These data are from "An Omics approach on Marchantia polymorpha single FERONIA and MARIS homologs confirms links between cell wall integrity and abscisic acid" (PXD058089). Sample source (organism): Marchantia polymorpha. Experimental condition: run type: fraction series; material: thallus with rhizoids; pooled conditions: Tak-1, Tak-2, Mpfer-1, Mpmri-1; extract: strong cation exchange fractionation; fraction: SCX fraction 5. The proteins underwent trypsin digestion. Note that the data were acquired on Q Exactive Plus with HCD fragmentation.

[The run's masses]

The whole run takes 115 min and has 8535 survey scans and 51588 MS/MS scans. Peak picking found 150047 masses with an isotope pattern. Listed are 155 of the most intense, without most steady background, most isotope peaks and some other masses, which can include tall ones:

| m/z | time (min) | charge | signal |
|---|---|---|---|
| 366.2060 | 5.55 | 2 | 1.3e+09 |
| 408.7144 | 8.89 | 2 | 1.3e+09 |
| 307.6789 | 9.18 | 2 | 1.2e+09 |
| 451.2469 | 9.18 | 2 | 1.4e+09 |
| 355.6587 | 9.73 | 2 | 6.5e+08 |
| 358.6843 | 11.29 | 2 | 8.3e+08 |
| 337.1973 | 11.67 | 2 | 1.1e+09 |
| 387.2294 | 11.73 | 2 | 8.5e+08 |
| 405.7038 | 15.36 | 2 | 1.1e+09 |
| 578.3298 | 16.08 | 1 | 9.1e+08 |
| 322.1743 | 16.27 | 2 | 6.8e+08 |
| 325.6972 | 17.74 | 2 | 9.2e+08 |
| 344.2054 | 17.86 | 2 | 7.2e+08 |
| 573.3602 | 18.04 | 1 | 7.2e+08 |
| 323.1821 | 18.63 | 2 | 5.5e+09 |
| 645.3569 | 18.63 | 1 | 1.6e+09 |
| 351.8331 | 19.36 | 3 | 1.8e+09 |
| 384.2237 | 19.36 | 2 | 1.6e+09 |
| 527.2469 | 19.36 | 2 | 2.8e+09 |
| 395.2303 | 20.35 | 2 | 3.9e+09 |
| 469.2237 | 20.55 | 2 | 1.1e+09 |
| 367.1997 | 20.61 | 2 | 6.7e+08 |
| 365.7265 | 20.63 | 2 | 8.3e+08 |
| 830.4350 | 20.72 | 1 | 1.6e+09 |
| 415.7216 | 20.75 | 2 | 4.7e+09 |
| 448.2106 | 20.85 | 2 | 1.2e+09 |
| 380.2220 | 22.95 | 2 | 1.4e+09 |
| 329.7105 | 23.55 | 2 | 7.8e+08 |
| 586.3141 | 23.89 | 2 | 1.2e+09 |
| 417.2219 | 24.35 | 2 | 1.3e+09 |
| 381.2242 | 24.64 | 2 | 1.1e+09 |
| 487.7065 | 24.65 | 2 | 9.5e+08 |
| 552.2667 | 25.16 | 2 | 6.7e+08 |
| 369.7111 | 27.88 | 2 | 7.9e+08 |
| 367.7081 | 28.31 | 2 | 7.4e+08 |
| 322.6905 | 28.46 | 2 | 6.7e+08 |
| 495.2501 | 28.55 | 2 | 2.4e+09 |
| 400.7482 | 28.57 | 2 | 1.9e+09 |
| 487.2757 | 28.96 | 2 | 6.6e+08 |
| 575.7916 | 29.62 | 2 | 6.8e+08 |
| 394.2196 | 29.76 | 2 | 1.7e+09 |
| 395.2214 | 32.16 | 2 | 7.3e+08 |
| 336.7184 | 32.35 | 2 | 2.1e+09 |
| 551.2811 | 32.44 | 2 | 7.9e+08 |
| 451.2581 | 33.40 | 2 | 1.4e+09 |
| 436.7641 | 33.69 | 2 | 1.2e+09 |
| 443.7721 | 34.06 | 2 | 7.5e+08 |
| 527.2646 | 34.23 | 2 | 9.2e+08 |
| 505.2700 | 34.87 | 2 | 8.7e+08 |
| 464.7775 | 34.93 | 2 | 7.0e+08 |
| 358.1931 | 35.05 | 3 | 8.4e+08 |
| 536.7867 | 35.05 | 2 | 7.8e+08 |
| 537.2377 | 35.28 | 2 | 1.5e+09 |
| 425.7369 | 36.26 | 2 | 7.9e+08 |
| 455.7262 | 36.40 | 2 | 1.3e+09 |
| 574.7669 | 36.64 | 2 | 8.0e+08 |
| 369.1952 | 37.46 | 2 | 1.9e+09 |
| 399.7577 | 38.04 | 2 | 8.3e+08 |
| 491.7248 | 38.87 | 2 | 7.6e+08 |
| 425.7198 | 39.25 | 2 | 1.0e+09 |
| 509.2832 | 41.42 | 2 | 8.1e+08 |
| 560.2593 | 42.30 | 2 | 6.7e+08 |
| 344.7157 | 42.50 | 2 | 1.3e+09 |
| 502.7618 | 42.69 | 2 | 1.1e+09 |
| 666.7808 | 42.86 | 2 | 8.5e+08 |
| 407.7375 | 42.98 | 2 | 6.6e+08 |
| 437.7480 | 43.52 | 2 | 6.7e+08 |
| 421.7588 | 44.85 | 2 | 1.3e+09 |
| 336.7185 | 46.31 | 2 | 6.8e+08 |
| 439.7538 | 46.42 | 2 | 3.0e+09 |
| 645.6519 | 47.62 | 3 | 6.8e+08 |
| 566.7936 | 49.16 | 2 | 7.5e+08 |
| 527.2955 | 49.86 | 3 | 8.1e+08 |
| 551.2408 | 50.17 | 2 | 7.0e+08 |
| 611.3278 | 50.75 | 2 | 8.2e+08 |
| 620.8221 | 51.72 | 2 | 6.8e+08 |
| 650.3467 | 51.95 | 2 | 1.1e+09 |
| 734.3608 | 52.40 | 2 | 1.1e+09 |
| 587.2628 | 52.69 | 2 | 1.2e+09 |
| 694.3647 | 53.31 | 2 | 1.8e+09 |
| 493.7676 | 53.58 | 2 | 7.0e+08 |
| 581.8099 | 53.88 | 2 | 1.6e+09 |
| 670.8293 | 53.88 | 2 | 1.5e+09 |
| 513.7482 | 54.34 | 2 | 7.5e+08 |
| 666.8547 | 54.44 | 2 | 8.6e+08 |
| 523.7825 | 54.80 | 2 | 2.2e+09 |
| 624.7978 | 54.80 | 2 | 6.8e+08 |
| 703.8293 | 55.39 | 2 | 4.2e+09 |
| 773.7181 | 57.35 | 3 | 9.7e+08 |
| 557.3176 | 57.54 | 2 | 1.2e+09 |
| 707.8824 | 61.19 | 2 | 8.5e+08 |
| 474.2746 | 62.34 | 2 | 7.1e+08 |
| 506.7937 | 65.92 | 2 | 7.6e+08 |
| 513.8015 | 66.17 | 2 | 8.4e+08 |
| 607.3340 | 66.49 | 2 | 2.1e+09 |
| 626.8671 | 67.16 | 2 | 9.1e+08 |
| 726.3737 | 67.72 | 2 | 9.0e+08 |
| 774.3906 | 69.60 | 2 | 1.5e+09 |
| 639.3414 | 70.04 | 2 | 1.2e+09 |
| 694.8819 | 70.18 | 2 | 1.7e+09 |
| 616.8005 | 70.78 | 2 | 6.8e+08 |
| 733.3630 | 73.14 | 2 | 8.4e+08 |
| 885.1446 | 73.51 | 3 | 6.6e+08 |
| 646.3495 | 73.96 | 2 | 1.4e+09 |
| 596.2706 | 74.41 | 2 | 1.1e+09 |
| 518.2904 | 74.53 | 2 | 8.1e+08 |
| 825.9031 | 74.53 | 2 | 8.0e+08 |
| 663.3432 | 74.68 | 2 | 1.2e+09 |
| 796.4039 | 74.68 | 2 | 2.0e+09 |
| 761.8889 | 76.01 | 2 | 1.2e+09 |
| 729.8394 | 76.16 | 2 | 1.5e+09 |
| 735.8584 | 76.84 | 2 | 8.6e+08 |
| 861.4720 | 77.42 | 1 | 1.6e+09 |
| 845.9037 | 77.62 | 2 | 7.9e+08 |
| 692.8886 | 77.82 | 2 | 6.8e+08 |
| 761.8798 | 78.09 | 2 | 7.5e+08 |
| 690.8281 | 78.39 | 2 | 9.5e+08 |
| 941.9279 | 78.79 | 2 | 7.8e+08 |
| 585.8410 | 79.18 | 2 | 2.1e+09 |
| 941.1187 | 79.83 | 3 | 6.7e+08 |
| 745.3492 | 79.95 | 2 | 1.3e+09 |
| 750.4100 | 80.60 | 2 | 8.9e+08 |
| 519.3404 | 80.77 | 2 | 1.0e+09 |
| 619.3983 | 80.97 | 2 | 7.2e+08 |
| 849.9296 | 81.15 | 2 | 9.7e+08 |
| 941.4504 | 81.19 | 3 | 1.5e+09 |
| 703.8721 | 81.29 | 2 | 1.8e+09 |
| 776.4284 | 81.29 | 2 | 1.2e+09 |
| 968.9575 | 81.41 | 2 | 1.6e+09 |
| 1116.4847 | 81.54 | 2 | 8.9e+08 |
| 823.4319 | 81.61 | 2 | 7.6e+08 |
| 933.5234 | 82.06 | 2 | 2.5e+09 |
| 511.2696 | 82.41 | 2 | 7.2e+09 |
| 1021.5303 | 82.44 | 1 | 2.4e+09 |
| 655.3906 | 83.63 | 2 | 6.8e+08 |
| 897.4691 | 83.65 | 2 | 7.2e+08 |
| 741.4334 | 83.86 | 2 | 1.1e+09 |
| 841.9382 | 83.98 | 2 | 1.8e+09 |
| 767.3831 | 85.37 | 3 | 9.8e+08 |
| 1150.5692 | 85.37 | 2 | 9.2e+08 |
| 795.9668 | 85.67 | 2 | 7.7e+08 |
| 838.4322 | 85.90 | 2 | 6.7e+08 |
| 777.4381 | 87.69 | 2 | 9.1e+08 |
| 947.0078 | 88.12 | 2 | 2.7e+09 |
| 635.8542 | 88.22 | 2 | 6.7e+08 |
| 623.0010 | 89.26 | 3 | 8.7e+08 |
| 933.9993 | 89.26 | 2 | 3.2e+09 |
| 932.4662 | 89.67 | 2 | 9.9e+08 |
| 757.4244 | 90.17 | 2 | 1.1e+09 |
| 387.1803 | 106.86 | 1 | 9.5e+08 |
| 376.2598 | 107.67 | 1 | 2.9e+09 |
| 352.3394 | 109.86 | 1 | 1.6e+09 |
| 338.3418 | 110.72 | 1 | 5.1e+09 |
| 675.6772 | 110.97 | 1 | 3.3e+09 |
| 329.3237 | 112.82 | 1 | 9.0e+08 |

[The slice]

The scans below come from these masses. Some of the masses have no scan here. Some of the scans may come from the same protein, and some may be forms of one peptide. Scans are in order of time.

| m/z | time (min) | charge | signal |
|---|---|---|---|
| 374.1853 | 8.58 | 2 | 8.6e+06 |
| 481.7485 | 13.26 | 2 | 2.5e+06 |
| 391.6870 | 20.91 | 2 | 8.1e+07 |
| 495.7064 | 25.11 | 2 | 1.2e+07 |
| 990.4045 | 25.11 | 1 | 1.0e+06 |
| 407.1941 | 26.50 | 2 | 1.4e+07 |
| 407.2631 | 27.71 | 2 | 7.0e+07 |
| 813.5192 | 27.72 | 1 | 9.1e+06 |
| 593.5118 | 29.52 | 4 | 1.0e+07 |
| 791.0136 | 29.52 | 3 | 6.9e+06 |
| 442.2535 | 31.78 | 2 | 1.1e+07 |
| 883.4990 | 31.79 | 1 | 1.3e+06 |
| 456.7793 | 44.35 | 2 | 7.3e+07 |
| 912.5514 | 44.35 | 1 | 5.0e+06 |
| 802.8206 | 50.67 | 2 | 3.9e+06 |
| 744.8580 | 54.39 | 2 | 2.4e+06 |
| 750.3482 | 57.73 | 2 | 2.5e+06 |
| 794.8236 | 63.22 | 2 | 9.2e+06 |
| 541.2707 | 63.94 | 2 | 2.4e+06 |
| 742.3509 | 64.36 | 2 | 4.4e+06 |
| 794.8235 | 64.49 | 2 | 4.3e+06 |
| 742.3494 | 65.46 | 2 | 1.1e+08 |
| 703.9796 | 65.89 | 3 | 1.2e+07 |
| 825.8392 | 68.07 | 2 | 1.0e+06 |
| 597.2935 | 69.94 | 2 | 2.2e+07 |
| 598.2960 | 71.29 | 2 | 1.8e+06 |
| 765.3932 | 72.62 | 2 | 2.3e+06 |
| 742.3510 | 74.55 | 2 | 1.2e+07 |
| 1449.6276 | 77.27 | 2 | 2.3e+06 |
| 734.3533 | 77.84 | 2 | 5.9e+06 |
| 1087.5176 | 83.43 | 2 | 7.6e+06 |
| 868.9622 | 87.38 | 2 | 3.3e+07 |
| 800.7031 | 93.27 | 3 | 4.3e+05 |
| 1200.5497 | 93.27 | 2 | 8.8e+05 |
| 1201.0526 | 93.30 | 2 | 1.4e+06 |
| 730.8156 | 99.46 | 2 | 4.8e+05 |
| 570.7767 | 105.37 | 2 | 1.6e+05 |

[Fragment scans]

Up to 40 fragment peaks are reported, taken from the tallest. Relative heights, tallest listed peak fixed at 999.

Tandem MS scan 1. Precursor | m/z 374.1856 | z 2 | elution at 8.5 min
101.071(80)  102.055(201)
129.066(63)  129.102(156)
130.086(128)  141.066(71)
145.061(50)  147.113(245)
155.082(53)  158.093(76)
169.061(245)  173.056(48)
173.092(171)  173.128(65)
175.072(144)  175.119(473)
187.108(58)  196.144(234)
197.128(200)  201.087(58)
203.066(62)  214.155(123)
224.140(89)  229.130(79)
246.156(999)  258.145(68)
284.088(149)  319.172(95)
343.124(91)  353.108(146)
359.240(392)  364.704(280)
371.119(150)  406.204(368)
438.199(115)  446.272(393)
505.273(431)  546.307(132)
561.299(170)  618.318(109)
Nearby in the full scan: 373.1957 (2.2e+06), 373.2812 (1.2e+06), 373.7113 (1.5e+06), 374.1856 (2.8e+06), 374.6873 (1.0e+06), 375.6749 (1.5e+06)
Suggested sequence: EGDSLAR (high)
Protein: NAD(P)H-quinone oxidoreductase subunit H, chloroplastic (ndhH, P12131)
Marked peaks: y2 at 246.156; y1 at 175.119; y4 at 446.272; y3 at 359.240; b2-H2O at 169.061; a1 at 102.055; y5 at 561.299; b4-H2O at 371.119; b3-H2O at 284.088; internal DS-CO at 175.072; y6 at 618.318; y2-NH3 at 229.130; y1-NH3 at 158.093; internal DS at 203.066; internal GD-CO at 145.061; internal GD at 173.056

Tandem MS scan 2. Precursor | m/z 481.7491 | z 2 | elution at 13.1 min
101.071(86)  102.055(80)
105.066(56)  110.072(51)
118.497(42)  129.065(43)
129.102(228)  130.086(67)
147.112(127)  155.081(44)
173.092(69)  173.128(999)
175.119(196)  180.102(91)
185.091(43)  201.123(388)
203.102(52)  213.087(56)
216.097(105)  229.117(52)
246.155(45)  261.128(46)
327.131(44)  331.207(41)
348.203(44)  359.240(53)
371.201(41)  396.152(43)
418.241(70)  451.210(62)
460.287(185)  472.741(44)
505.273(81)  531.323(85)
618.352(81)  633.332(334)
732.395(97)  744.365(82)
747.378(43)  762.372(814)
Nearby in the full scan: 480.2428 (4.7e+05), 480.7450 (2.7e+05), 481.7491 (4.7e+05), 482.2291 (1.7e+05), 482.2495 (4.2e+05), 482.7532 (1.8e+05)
Suggested sequence: TVEGASSGVR (fairly high)
Protein: RING-type domain-containing protein (Mp_1g14060, A0AAF6APY2)
Marked peaks: a2 at 173.128; y8 at 762.372; b2 at 201.123; y7 at 633.332; y1 at 175.119; internal GAS at 216.097; internal GA-CO at 101.071; y8-H2O at 744.365; y5 at 505.273; imm(E) at 102.055; y4 at 418.241; internal VE at 229.117; p-H2O²⁺ at 472.741; internal GA at 129.065; y3 at 331.207
Probable co-eluting peptide: ETNSATIAR [z=2] - y2 at 246.155; y3 at 359.240; y4 at 460.287; y5 at 531.323; y6 at 618.352; y7 at 732.395

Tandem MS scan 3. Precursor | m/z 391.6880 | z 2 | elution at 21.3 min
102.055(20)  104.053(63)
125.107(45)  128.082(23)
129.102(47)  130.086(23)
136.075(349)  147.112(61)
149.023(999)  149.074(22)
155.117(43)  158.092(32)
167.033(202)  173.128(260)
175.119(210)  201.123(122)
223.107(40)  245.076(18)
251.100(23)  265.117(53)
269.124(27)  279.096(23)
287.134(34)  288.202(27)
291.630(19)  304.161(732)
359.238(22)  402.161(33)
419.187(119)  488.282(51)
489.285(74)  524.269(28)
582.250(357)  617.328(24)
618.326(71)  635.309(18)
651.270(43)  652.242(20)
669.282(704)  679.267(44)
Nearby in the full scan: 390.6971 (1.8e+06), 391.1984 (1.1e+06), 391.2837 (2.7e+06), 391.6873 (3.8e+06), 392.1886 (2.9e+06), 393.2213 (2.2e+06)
Suggested sequence: TGQDYAK (low)
Protein: Uncharacterized protein (AXG93_2294s1080, A0A176WG45), if the peptide is right
Marked peaks: imm(Y) at 136.075; y2-NH3 at 201.123; y1 at 147.112; y1-H2O at 129.102; b3 at 287.134; b4 at 402.161; b3-H2O at 269.124; y1-NH3 at 130.086

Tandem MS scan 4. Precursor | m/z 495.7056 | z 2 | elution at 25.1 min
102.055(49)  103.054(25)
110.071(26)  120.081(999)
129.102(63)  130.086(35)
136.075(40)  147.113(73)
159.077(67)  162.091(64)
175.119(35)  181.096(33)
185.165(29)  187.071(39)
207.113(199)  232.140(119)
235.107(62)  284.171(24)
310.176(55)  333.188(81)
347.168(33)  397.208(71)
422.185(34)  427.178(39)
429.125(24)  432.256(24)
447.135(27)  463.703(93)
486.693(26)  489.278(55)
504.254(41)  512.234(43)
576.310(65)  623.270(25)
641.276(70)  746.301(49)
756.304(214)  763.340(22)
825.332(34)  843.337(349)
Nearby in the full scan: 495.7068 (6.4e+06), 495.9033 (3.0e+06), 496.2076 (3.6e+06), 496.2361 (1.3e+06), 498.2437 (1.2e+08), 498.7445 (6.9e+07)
Suggested sequence: FSDEDSYK (high)
Protein: Acetyl-coenzyme A carboxylase carboxyl transferase subunit beta, chloroplastic (accD, P12217)
Marked peaks: imm(F) at 120.081; y7 at 843.337; y6 at 756.304; a2 at 207.113; y1 at 147.113; y3 at 397.208; y5 at 641.276; y1-H2O at 129.102; b2 at 235.107; y2 at 310.176; imm(E) at 102.055; y4 at 512.234; imm(Y) at 136.075; y1-NH3 at 130.086; y7-H2O at 825.332; internal SDED at 447.135; y5-H2O at 623.270

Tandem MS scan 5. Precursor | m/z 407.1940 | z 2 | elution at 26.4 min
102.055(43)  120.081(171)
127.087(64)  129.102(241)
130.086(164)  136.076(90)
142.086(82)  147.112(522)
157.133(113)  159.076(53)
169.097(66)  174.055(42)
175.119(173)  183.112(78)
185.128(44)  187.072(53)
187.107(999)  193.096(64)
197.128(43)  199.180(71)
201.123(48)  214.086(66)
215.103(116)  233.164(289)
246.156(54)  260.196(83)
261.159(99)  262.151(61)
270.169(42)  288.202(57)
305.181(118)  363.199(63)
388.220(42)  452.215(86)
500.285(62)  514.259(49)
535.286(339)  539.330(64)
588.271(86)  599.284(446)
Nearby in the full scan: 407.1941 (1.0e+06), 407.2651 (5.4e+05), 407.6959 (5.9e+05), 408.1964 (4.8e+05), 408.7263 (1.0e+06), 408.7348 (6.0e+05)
Suggested sequence: DVFM[+15.9949]SAK (medium)
Protein: ATP-dependent Clp protease proteolytic subunit (clpP, A0A2Z6DT75), if the peptide is right
Marked peaks: a2 at 187.107; y1 at 147.112; y5 at 599.284; y5-CH4SO at 535.286; y1-H2O at 129.102; imm(F) at 120.081; y1-NH3 at 130.086; y3 at 305.181; b2 at 215.103; y4 at 452.215; internal SA at 159.076; y2-NH3 at 201.123; y4-CH4SO at 388.220

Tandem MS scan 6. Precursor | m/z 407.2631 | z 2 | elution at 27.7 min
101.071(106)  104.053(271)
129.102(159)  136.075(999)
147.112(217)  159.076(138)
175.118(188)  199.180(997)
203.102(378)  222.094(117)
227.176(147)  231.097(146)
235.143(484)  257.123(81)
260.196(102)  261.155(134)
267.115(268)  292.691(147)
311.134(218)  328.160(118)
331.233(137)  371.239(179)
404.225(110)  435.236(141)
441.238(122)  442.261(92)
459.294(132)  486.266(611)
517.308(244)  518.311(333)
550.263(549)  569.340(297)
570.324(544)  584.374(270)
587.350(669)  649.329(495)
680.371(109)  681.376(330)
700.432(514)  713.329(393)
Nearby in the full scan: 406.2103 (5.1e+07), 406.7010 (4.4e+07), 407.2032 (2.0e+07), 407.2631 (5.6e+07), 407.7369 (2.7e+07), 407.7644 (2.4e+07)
Suggested sequence: IIQQALK (high)
Protein: NAD(P)H-quinone oxidoreductase subunit H, chloroplastic (ndhH, P12131)
Marked peaks: a2 at 199.180; y5 at 587.350; y5-NH3 at 570.324; y6 at 700.432; y1 at 147.112; y1-H2O at 129.102; b2 at 227.176; y3 at 331.233; y4 at 459.294; internal QQA at 328.160; imm(Q) at 101.071; y2 at 260.196; y4-NH3 at 442.261

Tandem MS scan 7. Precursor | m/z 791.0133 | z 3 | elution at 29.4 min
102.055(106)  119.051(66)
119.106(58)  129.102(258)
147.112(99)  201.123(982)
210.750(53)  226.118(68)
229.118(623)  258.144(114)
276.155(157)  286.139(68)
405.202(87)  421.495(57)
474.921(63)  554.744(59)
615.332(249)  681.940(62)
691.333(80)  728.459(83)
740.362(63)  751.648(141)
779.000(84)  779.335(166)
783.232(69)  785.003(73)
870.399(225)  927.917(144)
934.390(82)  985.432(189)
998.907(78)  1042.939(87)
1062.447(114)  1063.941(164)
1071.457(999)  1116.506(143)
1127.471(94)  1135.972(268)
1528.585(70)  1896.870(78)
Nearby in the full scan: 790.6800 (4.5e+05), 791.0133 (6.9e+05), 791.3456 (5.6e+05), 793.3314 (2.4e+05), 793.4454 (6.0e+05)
Suggested sequence: VEGDDDGTEAHKNEEEPLEEK via the M+1 peak (high)
Protein: Pinin/SDK/MemA protein domain-containing protein (AXG93_948s1390, A0A176VJN5)
Marked peaks: y19²⁺ at 1071.457; a2 at 201.123; b2 at 229.118; y20²⁺ at 1135.972; y1-H2O at 129.102; y5 at 615.332; y15²⁺ at 870.399; y17²⁺ at 985.432; y2 at 276.155; y16²⁺ at 927.917; y9 at 1116.506; a3 at 258.144; y19-H2O²⁺ at 1062.447; imm(E) at 102.055; y1 at 147.112; y20-NH3²⁺ at 1127.471; y3 at 405.202; y18²⁺ at 1042.939; y11²⁺ at 691.333; p-NH3³⁺ at 785.003; b3 at 286.139

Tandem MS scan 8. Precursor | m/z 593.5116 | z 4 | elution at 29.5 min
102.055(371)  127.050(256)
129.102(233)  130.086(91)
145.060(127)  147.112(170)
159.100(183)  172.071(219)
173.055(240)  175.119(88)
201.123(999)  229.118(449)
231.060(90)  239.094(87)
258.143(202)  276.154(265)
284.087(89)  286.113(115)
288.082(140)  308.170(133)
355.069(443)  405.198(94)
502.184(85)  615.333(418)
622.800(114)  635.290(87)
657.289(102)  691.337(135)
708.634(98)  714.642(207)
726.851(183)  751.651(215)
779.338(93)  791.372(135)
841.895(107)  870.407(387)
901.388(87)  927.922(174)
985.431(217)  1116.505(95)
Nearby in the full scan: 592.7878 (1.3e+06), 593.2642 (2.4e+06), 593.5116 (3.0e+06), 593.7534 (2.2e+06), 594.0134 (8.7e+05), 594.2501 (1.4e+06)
Suggested sequence: VEGDDDGTEAHKNEEEPLEEK via the M+1 peak (high)
Protein: Pinin/SDK/MemA protein domain-containing protein (AXG93_948s1390, A0A176VJN5)
Marked peaks: a2 at 201.123; b2 at 229.118; y5 at 615.333; y15²⁺ at 870.407; imm(E) at 102.055; y2 at 276.154; internal GD at 173.055; y1-H2O at 129.102; y17²⁺ at 985.431; y19³⁺ at 714.642; a3 at 258.143; y12²⁺ at 726.851; y16²⁺ at 927.922; y1 at 147.112; internal GDD at 288.082; y11²⁺ at 691.337; y13²⁺ at 791.372; y5²⁺ at 308.170; internal GD-CO at 145.060; y10²⁺ at 622.800; y14²⁺ at 841.895; y17³⁺ at 657.289; y9 at 1116.505; y3 at 405.198; y1-NH3 at 130.086; internal DD at 231.060

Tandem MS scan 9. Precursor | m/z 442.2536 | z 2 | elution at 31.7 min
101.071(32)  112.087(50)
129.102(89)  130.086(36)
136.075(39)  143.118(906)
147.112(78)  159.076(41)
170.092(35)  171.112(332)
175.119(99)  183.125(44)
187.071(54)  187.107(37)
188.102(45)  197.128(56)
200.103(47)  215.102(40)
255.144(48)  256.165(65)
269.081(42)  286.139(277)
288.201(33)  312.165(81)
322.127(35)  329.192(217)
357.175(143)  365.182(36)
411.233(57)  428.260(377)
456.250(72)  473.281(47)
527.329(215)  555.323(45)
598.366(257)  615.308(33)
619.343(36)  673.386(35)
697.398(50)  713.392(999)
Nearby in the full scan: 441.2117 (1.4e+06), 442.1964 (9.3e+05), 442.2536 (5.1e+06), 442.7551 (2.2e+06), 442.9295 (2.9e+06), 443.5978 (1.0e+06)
Suggested sequence: AVDAVVGPR (high)
Protein: tryptophan--tRNA ligase (AXG93_4456s1010, A0A176VQQ9)
Marked peaks: y7 at 713.392; a2 at 143.118; y4 at 428.260; b2 at 171.112; b3 at 286.139; y6 at 598.366; y3 at 329.192; y5 at 527.329; b4 at 357.175; y1 at 175.119; y3-NH3 at 312.165; internal VVG at 256.165; y4-NH3 at 411.233; internal DA at 187.071; imm(R-NH3) at 112.087; y2-NH3 at 255.144; internal DA-CO at 159.076; internal VD at 215.102; internal VD-CO at 187.107

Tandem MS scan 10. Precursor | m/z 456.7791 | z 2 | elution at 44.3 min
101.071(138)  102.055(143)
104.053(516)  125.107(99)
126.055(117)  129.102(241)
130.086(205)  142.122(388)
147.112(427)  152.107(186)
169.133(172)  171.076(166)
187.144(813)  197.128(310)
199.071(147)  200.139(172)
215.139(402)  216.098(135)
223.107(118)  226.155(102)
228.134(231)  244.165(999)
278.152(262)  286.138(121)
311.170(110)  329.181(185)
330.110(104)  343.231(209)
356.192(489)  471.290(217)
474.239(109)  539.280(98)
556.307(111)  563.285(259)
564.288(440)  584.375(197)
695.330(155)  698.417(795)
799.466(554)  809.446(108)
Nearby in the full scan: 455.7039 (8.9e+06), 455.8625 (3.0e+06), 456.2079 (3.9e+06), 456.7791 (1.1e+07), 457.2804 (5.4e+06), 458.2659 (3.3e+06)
Suggested sequence: LTNIQVPK (high)
Protein: NAD(P)H-quinone oxidoreductase subunit H, chloroplastic (ndhH, P12131)
Marked peaks: y2 at 244.165; a2 at 187.144; y6 at 698.417; y7 at 799.466; internal NIQ at 356.192; y1 at 147.112; b2 at 215.139; b2-H2O at 197.128; y1-H2O at 129.102; internal NI at 228.134; y4 at 471.290; y3 at 343.231; y1-NH3 at 130.086; y5 at 584.375; b3 at 329.181; internal NI-CO at 200.139; imm(Q) at 101.071; internal TN at 216.098; b3-H2O at 311.170; y2-H2O at 226.155

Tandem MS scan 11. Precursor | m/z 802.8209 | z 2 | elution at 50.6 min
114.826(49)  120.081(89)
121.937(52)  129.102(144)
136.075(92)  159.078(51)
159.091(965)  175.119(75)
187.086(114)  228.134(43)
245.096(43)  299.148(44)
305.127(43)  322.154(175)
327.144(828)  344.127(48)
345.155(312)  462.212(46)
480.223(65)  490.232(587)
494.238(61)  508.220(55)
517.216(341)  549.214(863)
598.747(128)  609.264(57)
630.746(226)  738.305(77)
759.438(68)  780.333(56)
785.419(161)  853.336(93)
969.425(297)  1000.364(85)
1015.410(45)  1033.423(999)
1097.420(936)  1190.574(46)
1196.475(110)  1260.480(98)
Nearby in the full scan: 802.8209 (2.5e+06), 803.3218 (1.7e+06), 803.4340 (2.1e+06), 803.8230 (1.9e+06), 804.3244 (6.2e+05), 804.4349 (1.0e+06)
Suggested sequence: GTWYPM[+15.9949]DEDM[+15.9949]TAR (high)
Protein: Acetyl-coenzyme A carboxylase carboxyl transferase subunit beta, chloroplastic (accD, P12217)
Marked peaks: y9-CH4SO at 1033.423; imm(W) at 159.091; y9 at 1097.420; y9²⁺ at 549.214; b3-H2O at 327.144; y9-CH4SO²⁺ at 517.216; b3 at 345.155; y10²⁺ at 630.746; y10-CH4SO²⁺ at 598.747; y10 at 1260.480; y7 at 853.336; imm(Y) at 136.075; y8 at 1000.364; y6 at 738.305; y1 at 175.119; a4 at 480.223; y4 at 494.238; y5 at 609.264; b4 at 508.220; b2 at 159.078; internal PM[+15.9949] at 245.096

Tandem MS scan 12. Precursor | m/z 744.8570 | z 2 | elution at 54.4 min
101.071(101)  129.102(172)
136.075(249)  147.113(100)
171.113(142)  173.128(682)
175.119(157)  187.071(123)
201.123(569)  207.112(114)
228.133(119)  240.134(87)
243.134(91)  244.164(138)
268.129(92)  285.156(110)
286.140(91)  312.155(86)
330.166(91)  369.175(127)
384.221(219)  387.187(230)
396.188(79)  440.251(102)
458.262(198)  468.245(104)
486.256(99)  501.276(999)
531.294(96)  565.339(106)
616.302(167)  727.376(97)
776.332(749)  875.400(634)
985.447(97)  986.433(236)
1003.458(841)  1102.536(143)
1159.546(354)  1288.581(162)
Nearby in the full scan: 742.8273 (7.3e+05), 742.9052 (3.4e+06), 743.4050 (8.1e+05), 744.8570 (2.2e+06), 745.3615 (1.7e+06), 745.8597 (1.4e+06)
Suggested sequence: SLEGVQVC[+57.0215]DPTGAR (high)
Protein: Thioredoxin domain-containing protein (AXG93_960s1180, A0A176VGI6)
Marked peaks: y5 at 501.276; y9 at 1003.458; y7 at 776.332; a2 at 173.128; y8 at 875.400; b2 at 201.123; y11 at 1159.546; y9-NH3 at 986.433; b4 at 387.187; internal GVQV at 384.221; a5 at 458.262; y6 at 616.302; y12 at 1288.581; y1 at 175.119; y10 at 1102.536; b4-H2O at 369.175; internal EG at 187.071; internal VQ at 228.133; internal GVQ at 285.156; b5-H2O at 468.245; imm(Q) at 101.071; b5 at 486.256; y9-H2O at 985.447; internal EGV-H2O at 268.129; internal LE at 243.134; internal EGV at 286.140; b3 at 330.166; b3-H2O at 312.155

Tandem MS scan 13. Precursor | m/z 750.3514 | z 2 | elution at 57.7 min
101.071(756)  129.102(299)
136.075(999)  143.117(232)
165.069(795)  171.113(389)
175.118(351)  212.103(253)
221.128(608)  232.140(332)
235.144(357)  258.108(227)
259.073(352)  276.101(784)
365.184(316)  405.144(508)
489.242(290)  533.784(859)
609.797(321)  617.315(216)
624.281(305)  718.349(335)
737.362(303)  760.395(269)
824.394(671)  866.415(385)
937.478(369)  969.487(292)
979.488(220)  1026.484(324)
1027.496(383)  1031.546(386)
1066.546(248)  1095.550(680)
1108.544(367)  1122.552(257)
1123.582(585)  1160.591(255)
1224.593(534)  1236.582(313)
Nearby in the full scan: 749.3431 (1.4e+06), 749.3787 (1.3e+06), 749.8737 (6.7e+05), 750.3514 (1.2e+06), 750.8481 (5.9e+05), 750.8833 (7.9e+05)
Suggested sequence: M[+15.9949]QEGTLSLMQM[+15.9949]AK (fairly high)
Protein: Acetyl-coenzyme A carboxylase carboxyl transferase subunit beta, chloroplastic (accD, P12217)
Marked peaks: b2 at 276.101; imm(Q) at 101.071; y10 at 1095.550; y7 at 824.394; y11 at 1224.593; b3 at 405.144; y10-CH4SO at 1031.546; y8 at 937.478; b2-NH3 at 259.073; p-CH4SO²⁺ at 718.349; y3 at 365.184; y5 at 624.281; y6 at 737.362; y1-H2O at 129.102; y7-CH4SO at 760.395; y11-CH4SO at 1160.591; b2-CH4SO at 212.103

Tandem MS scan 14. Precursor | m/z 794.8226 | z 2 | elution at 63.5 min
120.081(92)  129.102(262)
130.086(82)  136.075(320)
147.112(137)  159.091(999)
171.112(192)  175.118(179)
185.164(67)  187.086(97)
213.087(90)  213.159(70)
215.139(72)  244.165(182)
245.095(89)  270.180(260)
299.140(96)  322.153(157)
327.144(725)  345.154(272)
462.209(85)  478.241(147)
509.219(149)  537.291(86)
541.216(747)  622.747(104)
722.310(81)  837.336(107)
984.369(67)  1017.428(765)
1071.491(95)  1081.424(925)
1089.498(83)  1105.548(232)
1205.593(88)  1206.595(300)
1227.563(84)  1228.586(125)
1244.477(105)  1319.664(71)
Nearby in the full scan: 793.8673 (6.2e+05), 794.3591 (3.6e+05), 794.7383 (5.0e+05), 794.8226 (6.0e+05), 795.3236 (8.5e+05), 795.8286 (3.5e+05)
Relative to scan 11, the neutral mass is about 16.00 Da lighter. Recurring here: that scan's b3 and y1. Shifted by that mass: that scan's y4 to 478.241, y6 to 722.310, y7 to 837.336, y8 to 984.369, y9 to 1081.424.
Suggested sequence: GTWYPM[+15.9949]DEDMTAR (high)
Protein: Acetyl-coenzyme A carboxylase carboxyl transferase subunit beta, chloroplastic (accD, P12217)
Marked peaks: imm(W) at 159.091; y9 at 1081.424; y9-CH4SO at 1017.428; y9²⁺ at 541.216; b3-H2O at 327.144; imm(Y) at 136.075; b3 at 345.154; y1 at 175.118; y9-CH4SO²⁺ at 509.219; y4 at 478.241; y7 at 837.336; y10 at 1244.477; y10²⁺ at 622.747; internal PM[+15.9949] at 245.095; y6 at 722.310; y8 at 984.369

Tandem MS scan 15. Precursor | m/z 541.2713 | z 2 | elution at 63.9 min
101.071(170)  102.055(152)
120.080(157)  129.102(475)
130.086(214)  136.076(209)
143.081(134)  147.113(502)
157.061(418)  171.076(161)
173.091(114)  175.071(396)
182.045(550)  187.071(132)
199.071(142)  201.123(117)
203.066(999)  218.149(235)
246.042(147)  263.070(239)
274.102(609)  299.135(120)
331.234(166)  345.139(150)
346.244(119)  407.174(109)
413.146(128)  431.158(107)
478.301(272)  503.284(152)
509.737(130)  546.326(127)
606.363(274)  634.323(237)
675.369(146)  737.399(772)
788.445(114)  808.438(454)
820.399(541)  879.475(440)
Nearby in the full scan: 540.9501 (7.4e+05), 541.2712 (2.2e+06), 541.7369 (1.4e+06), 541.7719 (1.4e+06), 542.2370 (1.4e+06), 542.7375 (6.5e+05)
Suggested sequence: SDAAMQFLAK (high)
Protein: 3-hydroxyisobutyrate dehydrogenase (AXG93_4762s1080, A0A176W1F7)
Marked peaks: b2 at 203.066; y6 at 737.399; b3 at 274.102; y1 at 147.113; y1-H2O at 129.102; y7 at 808.438; y8 at 879.475; a2 at 175.071; y5 at 606.363; y4 at 478.301; y2 at 218.149; y1-NH3 at 130.086; imm(Q) at 101.071; y3 at 331.234; imm(F) at 120.080; b4 at 345.139; internal AA at 143.081; internal DA at 187.071; y2-NH3 at 201.123; internal MQF at 407.174
Probable co-eluting peptide: EATM[+15.9949]LAAQLEAEAKK [z=3] - y3 at 346.244; y5 at 546.326; y6 at 675.369; y7 at 788.445

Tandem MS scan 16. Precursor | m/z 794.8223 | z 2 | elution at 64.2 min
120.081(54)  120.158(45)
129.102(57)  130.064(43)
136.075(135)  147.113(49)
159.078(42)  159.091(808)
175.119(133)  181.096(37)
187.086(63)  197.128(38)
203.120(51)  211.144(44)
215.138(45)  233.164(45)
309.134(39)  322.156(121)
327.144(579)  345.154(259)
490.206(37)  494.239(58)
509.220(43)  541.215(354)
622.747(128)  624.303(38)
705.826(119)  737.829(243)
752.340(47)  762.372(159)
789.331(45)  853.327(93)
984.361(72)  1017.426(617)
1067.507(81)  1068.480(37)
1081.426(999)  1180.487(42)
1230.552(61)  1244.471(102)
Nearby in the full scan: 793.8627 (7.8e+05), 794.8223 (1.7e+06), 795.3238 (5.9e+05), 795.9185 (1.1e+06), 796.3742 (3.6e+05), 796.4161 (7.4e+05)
The same precursor as scan 14. A modification may sit on another residue here, which would move the fragments between the two sites. Recurring here: that scan's b3, y1, y8, y9, y9²⁺, y10 and y10²⁺.
Suggested sequence: GTWYPMDEDM[+15.9949]TAR (high)
Protein: Acetyl-coenzyme A carboxylase carboxyl transferase subunit beta, chloroplastic (accD, P12217)
Marked peaks: y9 at 1081.426; imm(W) at 159.091; y9-CH4SO at 1017.426; b3-H2O at 327.144; y9²⁺ at 541.215; b3 at 345.154; imm(Y) at 136.075; y1 at 175.119; y10²⁺ at 622.747; y10 at 1244.471; y7 at 853.327; y8 at 984.361; y4 at 494.239; y7-CH4SO at 789.331; y9-CH4SO²⁺ at 509.220; y10-CH4SO at 1180.487; b2 at 159.078; b4-H2O at 490.206

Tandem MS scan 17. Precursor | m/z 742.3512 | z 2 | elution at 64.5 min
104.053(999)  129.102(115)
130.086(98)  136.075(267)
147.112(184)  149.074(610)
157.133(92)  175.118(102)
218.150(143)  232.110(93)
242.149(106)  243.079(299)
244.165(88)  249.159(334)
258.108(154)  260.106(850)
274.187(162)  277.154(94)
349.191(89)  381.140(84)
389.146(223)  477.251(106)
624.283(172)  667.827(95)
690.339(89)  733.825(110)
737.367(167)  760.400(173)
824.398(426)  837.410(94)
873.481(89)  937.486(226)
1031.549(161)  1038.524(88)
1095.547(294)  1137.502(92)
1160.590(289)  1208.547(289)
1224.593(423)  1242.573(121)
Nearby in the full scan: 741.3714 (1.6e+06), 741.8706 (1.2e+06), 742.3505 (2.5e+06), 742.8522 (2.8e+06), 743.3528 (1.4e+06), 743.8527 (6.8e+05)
Against scan 13, the neutral mass is about 16.00 Da lighter. The peaks in common include scan 13's y5, y6, y7, y8, y10 and y11. Shifted by that mass: scan 13's b2 to 260.106, b3 to 389.146, y3 to 349.191.
Suggested sequence: MQEGTLSLM[+15.9949]QMAK (high)
Protein: Acetyl-coenzyme A carboxylase carboxyl transferase subunit beta, chloroplastic (accD, P12217)
Marked peaks: imm(M) at 104.053; b2 at 260.106; y7 at 824.398; y11 at 1224.593; b2-NH3 at 243.079; y10 at 1095.547; y11-CH4SO at 1160.590; y8 at 937.486; b3 at 389.146; y1 at 147.112; y7-CH4SO at 760.400; y5 at 624.283; y6 at 737.367; y10-CH4SO at 1031.549; internal QE at 258.108; y2 at 218.150; y1-H2O at 129.102; y4 at 477.251; y1-NH3 at 130.086; y12-H2O²⁺ at 667.827; a2 at 232.110; y3 at 349.191; y8-CH4SO at 873.481; y9 at 1038.524

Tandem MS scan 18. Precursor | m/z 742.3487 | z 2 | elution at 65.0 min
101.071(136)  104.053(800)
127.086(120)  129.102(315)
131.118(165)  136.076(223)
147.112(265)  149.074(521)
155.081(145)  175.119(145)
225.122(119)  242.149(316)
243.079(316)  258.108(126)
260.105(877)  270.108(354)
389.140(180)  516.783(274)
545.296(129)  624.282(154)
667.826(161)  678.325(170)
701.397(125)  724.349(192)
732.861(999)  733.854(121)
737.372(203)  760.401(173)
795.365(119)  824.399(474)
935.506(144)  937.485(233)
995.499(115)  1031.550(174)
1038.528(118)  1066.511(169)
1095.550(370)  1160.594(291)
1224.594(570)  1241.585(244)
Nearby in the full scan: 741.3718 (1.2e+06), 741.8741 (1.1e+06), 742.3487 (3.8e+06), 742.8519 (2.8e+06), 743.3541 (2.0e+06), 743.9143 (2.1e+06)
The same precursor as scan 17. A modification may sit on another residue here, which would move the fragments between the two sites. Shared peaks include that scan's y1, y5, y6, y7, y8, y9, y10 and y11.
Suggested sequence: MQEGTLSLMQM[+15.9949]AK (low) / MQEGTLSLM[+15.9949]QMAK (low)
Protein: Acetyl-coenzyme A carboxylase carboxyl transferase subunit beta, chloroplastic (accD, P12217)
Marked peaks, taking the likeliest candidate: b2 at 260.105; imm(M) at 104.053; y11 at 1224.594; y7 at 824.399; y10 at 1095.550; b2-NH3 at 243.079; y1-H2O at 129.102; y11-CH4SO at 1160.594; y1 at 147.112; y8 at 937.485; y6 at 737.372; y10-CH4SO at 1031.550; y7-CH4SO at 760.401; y12-H2O²⁺ at 667.826; y5 at 624.282; imm(Q) at 101.071; internal QE at 258.108; y9 at 1038.528

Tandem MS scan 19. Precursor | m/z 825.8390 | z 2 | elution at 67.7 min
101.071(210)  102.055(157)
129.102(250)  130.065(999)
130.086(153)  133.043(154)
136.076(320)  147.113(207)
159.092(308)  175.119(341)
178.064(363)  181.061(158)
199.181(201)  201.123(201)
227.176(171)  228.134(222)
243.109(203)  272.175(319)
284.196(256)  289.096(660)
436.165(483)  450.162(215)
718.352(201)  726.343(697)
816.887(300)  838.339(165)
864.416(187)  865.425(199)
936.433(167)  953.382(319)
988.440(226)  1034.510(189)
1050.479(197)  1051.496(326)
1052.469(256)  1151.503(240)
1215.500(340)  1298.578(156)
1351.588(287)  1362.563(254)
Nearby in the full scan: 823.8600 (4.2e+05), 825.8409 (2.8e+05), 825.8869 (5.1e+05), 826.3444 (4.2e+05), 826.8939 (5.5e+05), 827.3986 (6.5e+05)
Suggested sequence: C[+57.0215]QFYVDM[+15.9949]LNEC[+57.0215]R (high)
Protein: tryptophan--tRNA ligase (AXG93_4456s1010, A0A176VQQ9)
Marked peaks: b2 at 289.096; b3 at 436.165; y1 at 175.119; y9 at 1215.500; imm(Y) at 136.076; y7 at 953.382; y8 at 1052.469; y10 at 1362.563; imm(Q) at 101.071; y6 at 838.339; imm(E) at 102.055; y10-CH4SO at 1298.578; a1 at 133.043

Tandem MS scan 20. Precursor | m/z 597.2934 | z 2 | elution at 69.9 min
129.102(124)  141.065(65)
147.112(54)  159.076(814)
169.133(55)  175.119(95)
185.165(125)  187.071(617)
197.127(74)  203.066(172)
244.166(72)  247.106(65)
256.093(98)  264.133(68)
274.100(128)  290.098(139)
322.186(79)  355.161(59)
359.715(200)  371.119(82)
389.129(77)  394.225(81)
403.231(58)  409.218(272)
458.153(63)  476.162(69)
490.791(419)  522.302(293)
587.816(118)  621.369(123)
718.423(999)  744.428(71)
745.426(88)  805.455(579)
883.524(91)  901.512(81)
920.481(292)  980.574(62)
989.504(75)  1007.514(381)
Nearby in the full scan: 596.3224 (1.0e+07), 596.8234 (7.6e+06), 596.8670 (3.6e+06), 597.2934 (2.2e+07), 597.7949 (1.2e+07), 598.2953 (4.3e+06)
Suggested sequence: DASDSPVLSFR (high)
Protein: Tubby C-terminal domain-containing protein (AXG93_2752s1430, A0A176VTM1)
Marked peaks: y6 at 718.423; a2 at 159.076; b2 at 187.071; y7 at 805.455; y9 at 1007.514; y4 at 522.302; y8 at 920.481; y3 at 409.218; y6²⁺ at 359.715; internal SD at 203.066; internal SDS at 290.098; b3 at 274.100; y5 at 621.369; b3-H2O at 256.093; y1 at 175.119; b4-H2O at 371.119; y7-H2O²⁺ at 394.225; y2 at 322.186; b4 at 389.129; y9-H2O at 989.504; internal PV at 197.127; b5 at 476.162; b5-H2O at 458.153; y7²⁺ at 403.231; internal PV-CO at 169.133

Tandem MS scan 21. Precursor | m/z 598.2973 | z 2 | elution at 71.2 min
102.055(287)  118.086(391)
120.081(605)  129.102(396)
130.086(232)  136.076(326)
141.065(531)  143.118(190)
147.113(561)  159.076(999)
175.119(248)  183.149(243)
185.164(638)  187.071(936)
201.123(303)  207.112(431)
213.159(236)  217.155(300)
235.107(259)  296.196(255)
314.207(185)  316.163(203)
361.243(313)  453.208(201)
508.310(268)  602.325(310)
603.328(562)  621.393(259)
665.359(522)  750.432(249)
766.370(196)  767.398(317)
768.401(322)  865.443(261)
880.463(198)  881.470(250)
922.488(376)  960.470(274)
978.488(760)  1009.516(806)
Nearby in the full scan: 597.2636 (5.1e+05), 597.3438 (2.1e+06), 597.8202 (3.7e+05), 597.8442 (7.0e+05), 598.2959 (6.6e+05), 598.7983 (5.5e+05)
Suggested sequence: GESGDELFTLK (high)
Protein: Tubby C-terminal domain-containing protein (AXG93_2752s1430, A0A176VTM1)
Marked peaks: a2 at 159.076; b2 at 187.071; y9 at 1009.516; imm(F) at 120.081; y1 at 147.113; y1-H2O at 129.102; y8 at 922.488; y3 at 361.243; imm(E) at 102.055; y4 at 508.310; y5 at 621.393; y6 at 750.432; y1-NH3 at 130.086

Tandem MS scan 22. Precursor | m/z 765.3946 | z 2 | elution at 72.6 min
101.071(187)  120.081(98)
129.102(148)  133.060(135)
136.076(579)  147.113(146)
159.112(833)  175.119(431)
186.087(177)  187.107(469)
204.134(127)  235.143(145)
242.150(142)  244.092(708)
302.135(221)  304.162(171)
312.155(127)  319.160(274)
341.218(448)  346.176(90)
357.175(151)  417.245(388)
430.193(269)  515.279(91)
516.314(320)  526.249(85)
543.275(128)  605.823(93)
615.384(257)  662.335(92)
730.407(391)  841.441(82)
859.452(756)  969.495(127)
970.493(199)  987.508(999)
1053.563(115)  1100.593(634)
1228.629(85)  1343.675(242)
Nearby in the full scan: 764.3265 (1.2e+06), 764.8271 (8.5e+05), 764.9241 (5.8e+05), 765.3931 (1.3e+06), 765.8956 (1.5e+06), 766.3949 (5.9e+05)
Suggested sequence: SVDQLQEDVVLER (high)
Protein: Tyrosinase copper-binding domain-containing protein (AXG93_2278s1620, A0A176WHM5)
Marked peaks: y8 at 987.508; a2 at 159.112; y7 at 859.452; internal DQ at 244.092; y9 at 1100.593; b2 at 187.107; y1 at 175.119; y6 at 730.407; y3 at 417.245; y4 at 516.314; b4 at 430.193; y5 at 615.384; y11 at 1343.675; b3 at 302.135; imm(Q) at 101.071; y2 at 304.162; internal DQL at 357.175; internal QL at 242.150; b5 at 543.275; y8-H2O at 969.495; y10-H2O²⁺ at 605.823; a5 at 515.279; b5-NH3 at 526.249; y7-H2O at 841.441

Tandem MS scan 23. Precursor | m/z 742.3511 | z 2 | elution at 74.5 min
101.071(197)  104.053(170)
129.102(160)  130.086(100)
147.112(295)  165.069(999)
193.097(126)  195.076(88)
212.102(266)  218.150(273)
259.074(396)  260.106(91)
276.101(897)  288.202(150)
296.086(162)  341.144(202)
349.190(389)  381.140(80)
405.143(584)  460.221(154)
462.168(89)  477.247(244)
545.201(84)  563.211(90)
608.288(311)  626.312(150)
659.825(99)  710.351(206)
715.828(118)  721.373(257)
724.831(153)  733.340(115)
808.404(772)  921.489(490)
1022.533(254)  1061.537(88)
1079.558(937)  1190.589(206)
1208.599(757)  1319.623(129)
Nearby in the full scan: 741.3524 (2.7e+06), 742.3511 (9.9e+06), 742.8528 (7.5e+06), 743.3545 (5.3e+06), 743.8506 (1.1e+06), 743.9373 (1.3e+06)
The same precursor as scan 17, but 10 min later. A modification may sit on another residue here, which would move the fragments between the two sites. The peaks in common include scan 17's y1, y2, y3 and y4.
Suggested sequence: M[+15.9949]QEGTLSLMQMAK (high)
Protein: Acetyl-coenzyme A carboxylase carboxyl transferase subunit beta, chloroplastic (accD, P12217)
Marked peaks: y10 at 1079.558; b2 at 276.101; y7 at 808.404; y11 at 1208.599; b3 at 405.143; y8 at 921.489; b2-NH3 at 259.074; y3 at 349.190; y5 at 608.288; y1 at 147.112; y2 at 218.150; b2-CH4SO at 212.102; y6 at 721.373; y9 at 1022.533; y4 at 477.247; p-CH4SO²⁺ at 710.351; y11-H2O at 1190.589; b3-CH4SO at 341.144; imm(Q) at 101.071; imm(M) at 104.053; y1-H2O at 129.102; y4-NH3 at 460.221; y12-NH3 at 1319.623; p-H2O²⁺ at 733.340; y1-NH3 at 130.086; y12-H2O²⁺ at 659.825; internal MQ at 260.106; b5 at 563.211; b4 at 462.168; y10-H2O at 1061.537; b5-H2O at 545.201

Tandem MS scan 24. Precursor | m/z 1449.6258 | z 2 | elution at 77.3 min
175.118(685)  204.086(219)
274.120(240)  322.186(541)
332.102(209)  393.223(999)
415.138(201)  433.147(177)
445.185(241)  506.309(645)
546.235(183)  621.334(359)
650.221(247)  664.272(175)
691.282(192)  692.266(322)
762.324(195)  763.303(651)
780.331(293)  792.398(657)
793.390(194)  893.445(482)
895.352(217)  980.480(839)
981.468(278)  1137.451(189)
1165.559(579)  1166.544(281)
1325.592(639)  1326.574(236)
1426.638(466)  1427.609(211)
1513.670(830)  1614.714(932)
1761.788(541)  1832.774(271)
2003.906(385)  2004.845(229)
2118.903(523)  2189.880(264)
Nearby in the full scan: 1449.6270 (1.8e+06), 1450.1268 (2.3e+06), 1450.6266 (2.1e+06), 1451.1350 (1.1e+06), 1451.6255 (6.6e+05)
Suggested sequence: unidentified

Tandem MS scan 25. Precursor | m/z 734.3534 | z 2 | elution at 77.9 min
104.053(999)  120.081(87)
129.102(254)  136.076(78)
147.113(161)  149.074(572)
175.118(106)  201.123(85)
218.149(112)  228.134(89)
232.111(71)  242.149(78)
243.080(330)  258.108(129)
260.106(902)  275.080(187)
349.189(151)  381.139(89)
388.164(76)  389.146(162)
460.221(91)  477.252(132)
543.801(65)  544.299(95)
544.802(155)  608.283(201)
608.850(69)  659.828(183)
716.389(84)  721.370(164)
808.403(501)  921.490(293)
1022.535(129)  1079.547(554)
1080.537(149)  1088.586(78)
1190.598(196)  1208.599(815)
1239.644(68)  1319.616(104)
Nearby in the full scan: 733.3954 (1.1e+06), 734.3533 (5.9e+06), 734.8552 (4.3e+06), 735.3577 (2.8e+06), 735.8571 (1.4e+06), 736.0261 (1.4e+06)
Against scan 23, this peptide measures about 16.00 Da lighter. Shared peaks include scan 23's y4, y5, y6, y7, y8, y9, y10 and y11. Shifted by that mass: that scan's b2 to 260.106, b3 to 389.146.
Suggested sequence: MQEGTLSLMQMAK (high)
Protein: Acetyl-coenzyme A carboxylase carboxyl transferase subunit beta, chloroplastic (accD, P12217)
Marked peaks: imm(M) at 104.053; b2 at 260.106; y11 at 1208.599; y10 at 1079.547; y7 at 808.403; b2-NH3 at 243.080; y8 at 921.490; y1-H2O at 129.102; y5 at 608.283; y11-H2O at 1190.598; y12-H2O²⁺ at 659.828; y6 at 721.370; b3 at 389.146; y1 at 147.113; y3 at 349.189; y4 at 477.252; internal QE at 258.108; y9 at 1022.535; y2 at 218.149; y4-NH3 at 460.221; y2-NH3 at 201.123; a2 at 232.111

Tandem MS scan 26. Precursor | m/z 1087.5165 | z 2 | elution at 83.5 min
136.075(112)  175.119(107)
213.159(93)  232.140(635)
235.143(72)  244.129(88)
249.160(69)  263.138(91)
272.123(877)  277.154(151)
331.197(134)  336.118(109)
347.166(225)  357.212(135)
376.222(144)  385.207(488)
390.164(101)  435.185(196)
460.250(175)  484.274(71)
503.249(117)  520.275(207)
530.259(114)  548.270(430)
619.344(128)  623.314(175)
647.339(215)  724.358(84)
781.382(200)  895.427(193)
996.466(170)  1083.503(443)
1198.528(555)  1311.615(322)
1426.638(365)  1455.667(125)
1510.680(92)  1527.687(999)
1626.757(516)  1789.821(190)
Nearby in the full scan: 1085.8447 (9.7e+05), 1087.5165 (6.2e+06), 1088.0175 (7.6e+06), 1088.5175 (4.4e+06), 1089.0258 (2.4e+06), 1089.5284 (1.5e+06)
Suggested sequence: GDVLYVTDLDSTNGTYLDGR (high)
Protein: FHA domain-containing protein (AXG93_3911s1100, A0A176W2Y9)
Marked peaks: y14 at 1527.687; b3 at 272.123; y2 at 232.140; y11 at 1198.528; y15 at 1626.757; b4 at 385.207; y10 at 1083.503; b5 at 548.270; y13 at 1426.638; y12 at 1311.615; y3 at 347.166; b6 at 647.339; a5 at 520.275; y7 at 781.382; y8 at 895.427; y16 at 1789.821; y5 at 623.314; y4 at 460.250; y9 at 996.466; internal LY at 277.154; internal VLY at 376.222; a4 at 357.212; a6 at 619.344; b5-H2O at 530.259; imm(Y) at 136.075; y1 at 175.119; internal VL at 213.159; internal YV at 263.138; a3 at 244.129; y6 at 724.358; internal YV-CO at 235.143; internal LY-CO at 249.160

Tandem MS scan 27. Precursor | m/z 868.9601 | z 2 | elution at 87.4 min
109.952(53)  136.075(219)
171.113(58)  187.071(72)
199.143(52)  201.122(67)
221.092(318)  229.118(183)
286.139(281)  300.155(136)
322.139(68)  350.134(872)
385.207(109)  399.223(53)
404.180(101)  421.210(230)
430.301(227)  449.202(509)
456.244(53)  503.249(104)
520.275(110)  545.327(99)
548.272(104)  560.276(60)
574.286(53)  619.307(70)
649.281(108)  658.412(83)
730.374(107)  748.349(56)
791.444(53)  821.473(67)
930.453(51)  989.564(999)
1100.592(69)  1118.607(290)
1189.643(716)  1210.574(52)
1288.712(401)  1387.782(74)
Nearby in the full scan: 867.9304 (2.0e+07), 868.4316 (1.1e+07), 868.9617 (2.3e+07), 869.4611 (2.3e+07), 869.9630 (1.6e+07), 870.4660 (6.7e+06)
Suggested sequence: YGEVVAEPAYLDGILK (high)
Protein: tryptophan--tRNA ligase (AXG93_4456s1010, A0A176VQQ9)
Marked peaks: y9 at 989.564; b3 at 350.134; y11 at 1189.643; b4 at 449.202; y12 at 1288.712; b2 at 221.092; y10 at 1118.607; internal GEV at 286.139; a4 at 421.210; y4 at 430.301; imm(Y) at 136.075; internal EV at 229.118; internal VAE at 300.155; a5 at 520.275; internal GEVV at 385.207; b5 at 548.272; y5 at 545.327; y6 at 658.412; y13 at 1387.782; internal GE at 187.071; b6 at 619.307; y10-H2O at 1100.592; a3 at 322.139; internal EV-CO at 201.122; y7 at 821.473; internal VA at 171.113; b7 at 748.349; internal EVVA at 399.223; internal VV at 199.143

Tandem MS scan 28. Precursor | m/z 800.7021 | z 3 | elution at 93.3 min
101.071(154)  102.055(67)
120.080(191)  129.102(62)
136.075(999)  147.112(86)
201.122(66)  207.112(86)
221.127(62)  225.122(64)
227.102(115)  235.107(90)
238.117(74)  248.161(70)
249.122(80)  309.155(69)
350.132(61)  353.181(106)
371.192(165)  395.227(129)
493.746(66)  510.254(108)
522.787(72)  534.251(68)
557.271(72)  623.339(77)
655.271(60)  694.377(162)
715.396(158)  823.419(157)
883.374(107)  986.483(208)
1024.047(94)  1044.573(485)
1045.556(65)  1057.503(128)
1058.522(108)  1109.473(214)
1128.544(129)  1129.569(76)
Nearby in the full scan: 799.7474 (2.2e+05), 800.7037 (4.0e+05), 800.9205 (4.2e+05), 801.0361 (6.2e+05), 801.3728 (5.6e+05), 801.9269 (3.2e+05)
Suggested sequence: FTGEVYADPEYAAYEALDFTK (high)
Protein: Thioredoxin domain-containing protein (AXG93_960s1180, A0A176VGI6)
Marked peaks: imm(Y) at 136.075; b10 at 1109.473; y8 at 986.483; imm(F) at 120.080; y6 at 694.377; y7 at 823.419; y3 at 395.227; y10 at 1128.544; y9 at 1057.503; internal PE at 227.102; y4 at 510.254; b8 at 883.374; internal YA at 235.107; y1 at 147.112; internal YA-CO at 207.112; b2 at 249.122; y5 at 623.339; y2 at 248.161; b5 at 534.251; imm(E) at 102.055; y8²⁺ at 493.746; y1-H2O at 129.102; a2 at 221.127; internal YAD at 350.132

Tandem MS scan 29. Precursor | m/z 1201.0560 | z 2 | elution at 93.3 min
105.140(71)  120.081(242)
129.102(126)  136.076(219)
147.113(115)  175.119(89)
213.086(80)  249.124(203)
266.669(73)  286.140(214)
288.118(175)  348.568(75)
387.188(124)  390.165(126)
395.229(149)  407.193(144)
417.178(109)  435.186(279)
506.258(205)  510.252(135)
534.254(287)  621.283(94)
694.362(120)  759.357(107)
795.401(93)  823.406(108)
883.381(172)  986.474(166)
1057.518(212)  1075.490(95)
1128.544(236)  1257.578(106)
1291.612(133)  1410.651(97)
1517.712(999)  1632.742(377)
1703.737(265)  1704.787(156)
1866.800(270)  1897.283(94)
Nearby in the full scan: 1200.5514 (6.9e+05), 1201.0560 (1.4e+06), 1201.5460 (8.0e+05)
Suggested sequence: FTGEVYADPEYAAYEALDFTK via the M+1 peak (high)
Protein: Thioredoxin domain-containing protein (AXG93_960s1180, A0A176VGI6)
Marked peaks: y13 at 1517.712; y14 at 1632.742; b5 at 534.254; b4 at 435.186; imm(F) at 120.081; y10 at 1128.544; imm(Y) at 136.076; internal GEV at 286.140; y9 at 1057.518; a5 at 506.258; b2 at 249.124; internal TGE at 288.118; b8 at 883.381; y8 at 986.474; y3 at 395.229; a4 at 407.193; y4 at 510.252; y11 at 1291.612; y1-H2O at 129.102; internal PEY at 390.165; internal TGEV at 387.188; y1 at 147.113; b4-H2O at 417.178; y7 at 823.406; y13²⁺ at 759.357; internal DP at 213.086

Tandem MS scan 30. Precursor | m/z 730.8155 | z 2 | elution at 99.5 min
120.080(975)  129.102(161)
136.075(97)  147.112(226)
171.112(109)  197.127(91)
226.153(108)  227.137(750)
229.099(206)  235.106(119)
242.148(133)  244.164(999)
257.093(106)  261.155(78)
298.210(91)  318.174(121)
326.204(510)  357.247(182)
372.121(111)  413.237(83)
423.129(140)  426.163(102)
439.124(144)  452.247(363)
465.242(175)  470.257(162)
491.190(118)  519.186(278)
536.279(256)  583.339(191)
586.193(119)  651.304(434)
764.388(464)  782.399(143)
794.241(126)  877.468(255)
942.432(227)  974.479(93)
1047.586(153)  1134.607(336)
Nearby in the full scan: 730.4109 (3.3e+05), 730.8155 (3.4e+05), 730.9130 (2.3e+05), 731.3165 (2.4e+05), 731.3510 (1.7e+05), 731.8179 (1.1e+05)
Suggested sequence: C[+39.9949]LDFC[+57.0215]DYFLPK (medium)
Protein: NAD(P)H-quinone oxidoreductase subunit H, chloroplastic (ndhH, P12131), if the peptide is right
Marked peaks: y2 at 244.164; imm(F) at 120.080; y2-NH3 at 227.137; y6-H2O at 764.388; b4 at 519.186; y7 at 942.432; y1 at 147.112; a2 at 229.099; y3 at 357.247; y1-H2O at 129.102; internal C[+57.0215]DY at 439.124; y6 at 782.399; internal DFC[+57.0215] at 423.129; b6 at 794.241; internal FC[+57.0215]DY at 586.193; a4 at 491.190; b3 at 372.121; y2-H2O at 226.153; b2 at 257.093; internal DYF at 426.163; imm(Y) at 136.075

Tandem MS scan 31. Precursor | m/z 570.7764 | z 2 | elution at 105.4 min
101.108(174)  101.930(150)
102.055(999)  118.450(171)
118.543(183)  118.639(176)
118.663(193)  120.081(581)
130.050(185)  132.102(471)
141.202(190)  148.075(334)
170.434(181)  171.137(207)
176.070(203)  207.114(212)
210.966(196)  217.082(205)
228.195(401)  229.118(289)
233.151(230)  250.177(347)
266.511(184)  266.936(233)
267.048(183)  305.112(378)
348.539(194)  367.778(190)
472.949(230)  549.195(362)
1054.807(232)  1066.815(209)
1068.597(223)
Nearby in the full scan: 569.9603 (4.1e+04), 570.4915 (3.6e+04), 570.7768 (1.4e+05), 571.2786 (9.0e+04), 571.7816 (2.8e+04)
Suggested sequence: no reliable match

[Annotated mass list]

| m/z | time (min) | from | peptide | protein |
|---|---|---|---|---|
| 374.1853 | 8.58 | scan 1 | EGDSLAR | ndhH |
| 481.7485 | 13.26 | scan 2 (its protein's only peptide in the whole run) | TVEGASSGVR | RING-type domain-containing protein (A0AAF6APY2) (rests on one peptide) |
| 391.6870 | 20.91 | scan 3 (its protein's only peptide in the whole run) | TGQDYAK (only a guess) | Uncharacterized protein (A0A176WG45), if the peptide is right (rests on one peptide) |
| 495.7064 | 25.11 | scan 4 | FSDEDSYK | accD |
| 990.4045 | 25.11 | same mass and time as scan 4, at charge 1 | FSDEDSYK | accD |
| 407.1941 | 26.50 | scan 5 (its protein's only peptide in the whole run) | DVFM[+15.9949]SAK (uncertain) | clpP, if the peptide is right (rests on one peptide) |
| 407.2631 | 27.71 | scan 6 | IIQQALK | ndhH |
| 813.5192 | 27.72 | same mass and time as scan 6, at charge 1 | IIQQALK | ndhH |
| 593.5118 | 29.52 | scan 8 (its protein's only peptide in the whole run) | VEGDDDGTEAHKNEEEPLEEK via the M+1 peak | Pinin/SDK/MemA protein domain-containing protein (A0A176VJN5) (rests on one peptide) |
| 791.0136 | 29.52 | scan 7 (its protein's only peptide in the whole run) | VEGDDDGTEAHKNEEEPLEEK via the M+1 peak | Pinin/SDK/MemA protein domain-containing protein (A0A176VJN5) (rests on one peptide) |
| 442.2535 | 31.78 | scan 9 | AVDAVVGPR | tryptophan--tRNA ligase (A0A176VQQ9) |
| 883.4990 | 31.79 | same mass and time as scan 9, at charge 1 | AVDAVVGPR | tryptophan--tRNA ligase (A0A176VQQ9) |
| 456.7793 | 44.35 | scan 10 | LTNIQVPK | ndhH |
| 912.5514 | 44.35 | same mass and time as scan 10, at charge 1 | LTNIQVPK | ndhH |
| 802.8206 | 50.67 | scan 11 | GTWYPM[+15.9949]DEDM[+15.9949]TAR | accD |
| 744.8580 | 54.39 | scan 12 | SLEGVQVC[+57.0215]DPTGAR | Thioredoxin domain-containing protein (A0A176VGI6) |
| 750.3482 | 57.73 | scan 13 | M[+15.9949]QEGTLSLMQM[+15.9949]AK | accD |
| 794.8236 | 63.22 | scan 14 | GTWYPM[+15.9949]DEDMTAR | accD |
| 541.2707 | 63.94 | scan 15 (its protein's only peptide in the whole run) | SDAAMQFLAK | 3-hydroxyisobutyrate dehydrogenase (A0A176W1F7) (rests on one peptide) |
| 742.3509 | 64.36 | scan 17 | MQEGTLSLM[+15.9949]QMAK | accD |
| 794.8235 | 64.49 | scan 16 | GTWYPMDEDM[+15.9949]TAR | accD |
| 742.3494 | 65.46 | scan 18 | MQEGTLSLMQM[+15.9949]AK (site uncertain) | accD |
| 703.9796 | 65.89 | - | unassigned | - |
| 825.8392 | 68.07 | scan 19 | C[+57.0215]QFYVDM[+15.9949]LNEC[+57.0215]R | tryptophan--tRNA ligase (A0A176VQQ9) |
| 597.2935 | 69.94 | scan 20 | DASDSPVLSFR | Tubby C-terminal domain-containing protein (A0A176VTM1) |
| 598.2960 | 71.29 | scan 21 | GESGDELFTLK | Tubby C-terminal domain-containing protein (A0A176VTM1) |
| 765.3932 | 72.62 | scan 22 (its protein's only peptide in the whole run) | SVDQLQEDVVLER | Tyrosinase copper-binding domain-containing protein (A0A176WHM5) (rests on one peptide) |
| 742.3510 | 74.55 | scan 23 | M[+15.9949]QEGTLSLMQMAK | accD |
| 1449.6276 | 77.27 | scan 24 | unassigned | - |
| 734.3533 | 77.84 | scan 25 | MQEGTLSLMQMAK | accD |
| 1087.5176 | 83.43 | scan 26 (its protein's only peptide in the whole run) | GDVLYVTDLDSTNGTYLDGR | FHA domain-containing protein (A0A176W2Y9) (rests on one peptide) |
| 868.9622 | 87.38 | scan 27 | YGEVVAEPAYLDGILK | tryptophan--tRNA ligase (A0A176VQQ9) |
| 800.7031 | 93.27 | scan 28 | FTGEVYADPEYAAYEALDFTK | Thioredoxin domain-containing protein (A0A176VGI6) |
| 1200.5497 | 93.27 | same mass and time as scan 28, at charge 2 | FTGEVYADPEYAAYEALDFTK | Thioredoxin domain-containing protein (A0A176VGI6) |
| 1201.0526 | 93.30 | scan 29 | FTGEVYADPEYAAYEALDFTK via the M+1 peak | Thioredoxin domain-containing protein (A0A176VGI6) |
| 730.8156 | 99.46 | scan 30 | C[+39.9949]LDFC[+57.0215]DYFLPK (uncertain) | ndhH, if the peptide is right |
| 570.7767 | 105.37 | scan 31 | unassigned | - |

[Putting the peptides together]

- Scans 1, 6 and 10: 3 peptides of NAD(P)H-quinone oxidoreductase subunit H, chloroplastic (ndhH, P12131). These scans cover residues 88-95, 253-259 and 273-279 of its 392 residues. Scan 30 may belong here too.
- Scans 4, 11, 13, 14, 16, 17, 18, 23 and 25: 3 peptides of Acetyl-coenzyme A carboxylase carboxyl transferase subunit beta, chloroplastic (accD, P12217). These scans cover residues 92-104, 109-116 and 191-203 of its 316 residues.
- Scans 9, 19 and 27: 3 peptides of tryptophan--tRNA ligase (AXG93_4456s1010, A0A176VQQ9). These scans cover residues 133-141, 191-202 and 649-664 of its 693 residues.
- Scans 12, 28 and 29: 2 peptides of Thioredoxin domain-containing protein (AXG93_960s1180, A0A176VGI6). These scans cover residues 122-135 and 201-221 of its 368 residues.
- Scans 20 and 21: 2 peptides of Tubby C-terminal domain-containing protein (AXG93_2752s1430, A0A176VTM1). These scans cover residues 143-153 and 168-178 of its 274 residues.